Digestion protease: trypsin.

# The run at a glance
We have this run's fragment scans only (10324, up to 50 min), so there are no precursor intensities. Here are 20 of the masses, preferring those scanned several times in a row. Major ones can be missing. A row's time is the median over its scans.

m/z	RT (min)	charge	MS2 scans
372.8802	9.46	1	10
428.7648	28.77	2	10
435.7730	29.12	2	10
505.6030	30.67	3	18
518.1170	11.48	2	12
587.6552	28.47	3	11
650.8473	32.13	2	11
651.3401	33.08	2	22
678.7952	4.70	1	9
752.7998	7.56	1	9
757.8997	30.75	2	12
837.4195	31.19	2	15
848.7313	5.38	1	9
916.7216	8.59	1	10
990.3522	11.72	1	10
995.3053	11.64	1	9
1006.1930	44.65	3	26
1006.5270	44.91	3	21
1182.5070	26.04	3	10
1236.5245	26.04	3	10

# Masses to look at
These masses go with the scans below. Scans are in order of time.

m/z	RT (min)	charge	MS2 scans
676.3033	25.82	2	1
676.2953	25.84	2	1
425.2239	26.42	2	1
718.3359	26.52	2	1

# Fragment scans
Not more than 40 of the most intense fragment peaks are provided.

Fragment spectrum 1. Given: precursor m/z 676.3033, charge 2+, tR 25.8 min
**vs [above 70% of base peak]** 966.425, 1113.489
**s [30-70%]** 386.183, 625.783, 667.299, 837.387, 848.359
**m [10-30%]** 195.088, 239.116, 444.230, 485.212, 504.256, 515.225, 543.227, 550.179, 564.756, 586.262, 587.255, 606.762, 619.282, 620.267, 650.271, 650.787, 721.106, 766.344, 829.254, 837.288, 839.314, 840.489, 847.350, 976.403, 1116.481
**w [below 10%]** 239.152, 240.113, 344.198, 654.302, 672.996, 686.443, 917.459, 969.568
Ion assignments: 239.116 (b2), 386.183 (b3), 485.212 (int(HFEA)), 504.256 (y4), 515.225 (b4), 586.262 (b5), 619.282 (y5), 625.783 (y10^2), 667.299 (precursor-H2O^2), 766.344 (y6), 837.387 (y7), 848.359 (b7), 966.425 (y8), 1113.489 (y9)
Possible identities:
1. THFEAFDNQSR 0.99

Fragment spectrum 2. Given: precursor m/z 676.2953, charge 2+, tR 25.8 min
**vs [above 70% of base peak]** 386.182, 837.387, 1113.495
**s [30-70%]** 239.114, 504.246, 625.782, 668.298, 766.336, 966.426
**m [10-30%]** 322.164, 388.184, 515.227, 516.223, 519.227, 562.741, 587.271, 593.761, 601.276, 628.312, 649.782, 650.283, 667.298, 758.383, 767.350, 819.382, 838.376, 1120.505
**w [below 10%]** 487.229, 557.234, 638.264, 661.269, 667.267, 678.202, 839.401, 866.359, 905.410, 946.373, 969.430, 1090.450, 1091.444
Same precursor as scan 1 and at about the same time. Shared peaks include that scan's b3, b4, y4, y6, y7, y8, y9 and y10^2.
Ion assignments: 239.114 (b2), 386.182 (b3), 487.229 (y4-NH3), 504.246 (y4), 515.227 (b4), 601.276 (y5-H2O), 625.782 (y10^2), 667.298 (precursor-H2O^2), 766.336 (y6), 819.382 (y7-H2O), 837.387 (y7), 966.426 (y8), 1090.450 (b9), 1091.444 (b9 isotope), 1113.495 (y9)
Possible identities:
1. THFEAFDNQSR 0.90

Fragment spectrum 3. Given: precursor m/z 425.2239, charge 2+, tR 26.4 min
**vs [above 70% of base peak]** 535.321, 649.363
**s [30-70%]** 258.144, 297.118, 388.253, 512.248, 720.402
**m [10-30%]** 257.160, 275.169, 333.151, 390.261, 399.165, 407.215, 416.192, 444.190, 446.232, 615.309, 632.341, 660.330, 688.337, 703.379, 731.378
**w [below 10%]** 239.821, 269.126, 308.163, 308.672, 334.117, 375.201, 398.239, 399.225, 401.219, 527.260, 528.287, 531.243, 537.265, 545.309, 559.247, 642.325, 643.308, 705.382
Ion assignments: 257.160 (y2-H2O), 258.144 (y2-NH3), 275.169 (y2), 297.118 (b3-H2O), 333.151 (int(ANF)), 375.201 (int(NFL)), 388.253 (y3), 444.190 (b4-H2O), 535.321 (y4), 632.341 (y5-NH3), 649.363 (y5), 703.379 (y6-NH3), 720.402 (y6)
Possible identities:
1. EANFLQK 0.99

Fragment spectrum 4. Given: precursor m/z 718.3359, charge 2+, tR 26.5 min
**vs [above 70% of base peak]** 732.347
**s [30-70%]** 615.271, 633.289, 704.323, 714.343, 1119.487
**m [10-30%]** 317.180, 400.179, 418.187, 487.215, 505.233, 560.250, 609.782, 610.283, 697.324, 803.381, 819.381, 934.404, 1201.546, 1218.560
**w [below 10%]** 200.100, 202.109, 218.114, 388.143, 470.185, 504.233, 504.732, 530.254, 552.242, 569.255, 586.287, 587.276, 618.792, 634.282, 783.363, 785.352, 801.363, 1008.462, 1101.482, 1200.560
Ion assignments: 218.114 (y2), 317.180 (y3), 388.143 (int(SDGQ)), 400.179 (b5-H2O), 418.187 (b5), 487.215 (b6-H2O), 505.233 (b6), 615.271 (b7-H2O), 633.289 (b7), 704.323 (y7), 714.343 (b8-H2O), 732.347 (b8), 801.363 (b9-H2O), 803.381 (y8), 819.381 (b9), 934.404 (b10), 1101.482 (b12-H2O), 1119.487 (b12), 1200.560 (b13-H2O), 1201.546 (b13-NH3), 1218.560 (b13)
Possible identities:
1. TTSGASQVSDGQVQA 0.99

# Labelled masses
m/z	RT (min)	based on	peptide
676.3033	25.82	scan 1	THFEAFDNQSR
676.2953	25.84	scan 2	THFEAFDNQSR
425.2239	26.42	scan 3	EANFLQK
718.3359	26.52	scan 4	TTSGASQVSDGQVQA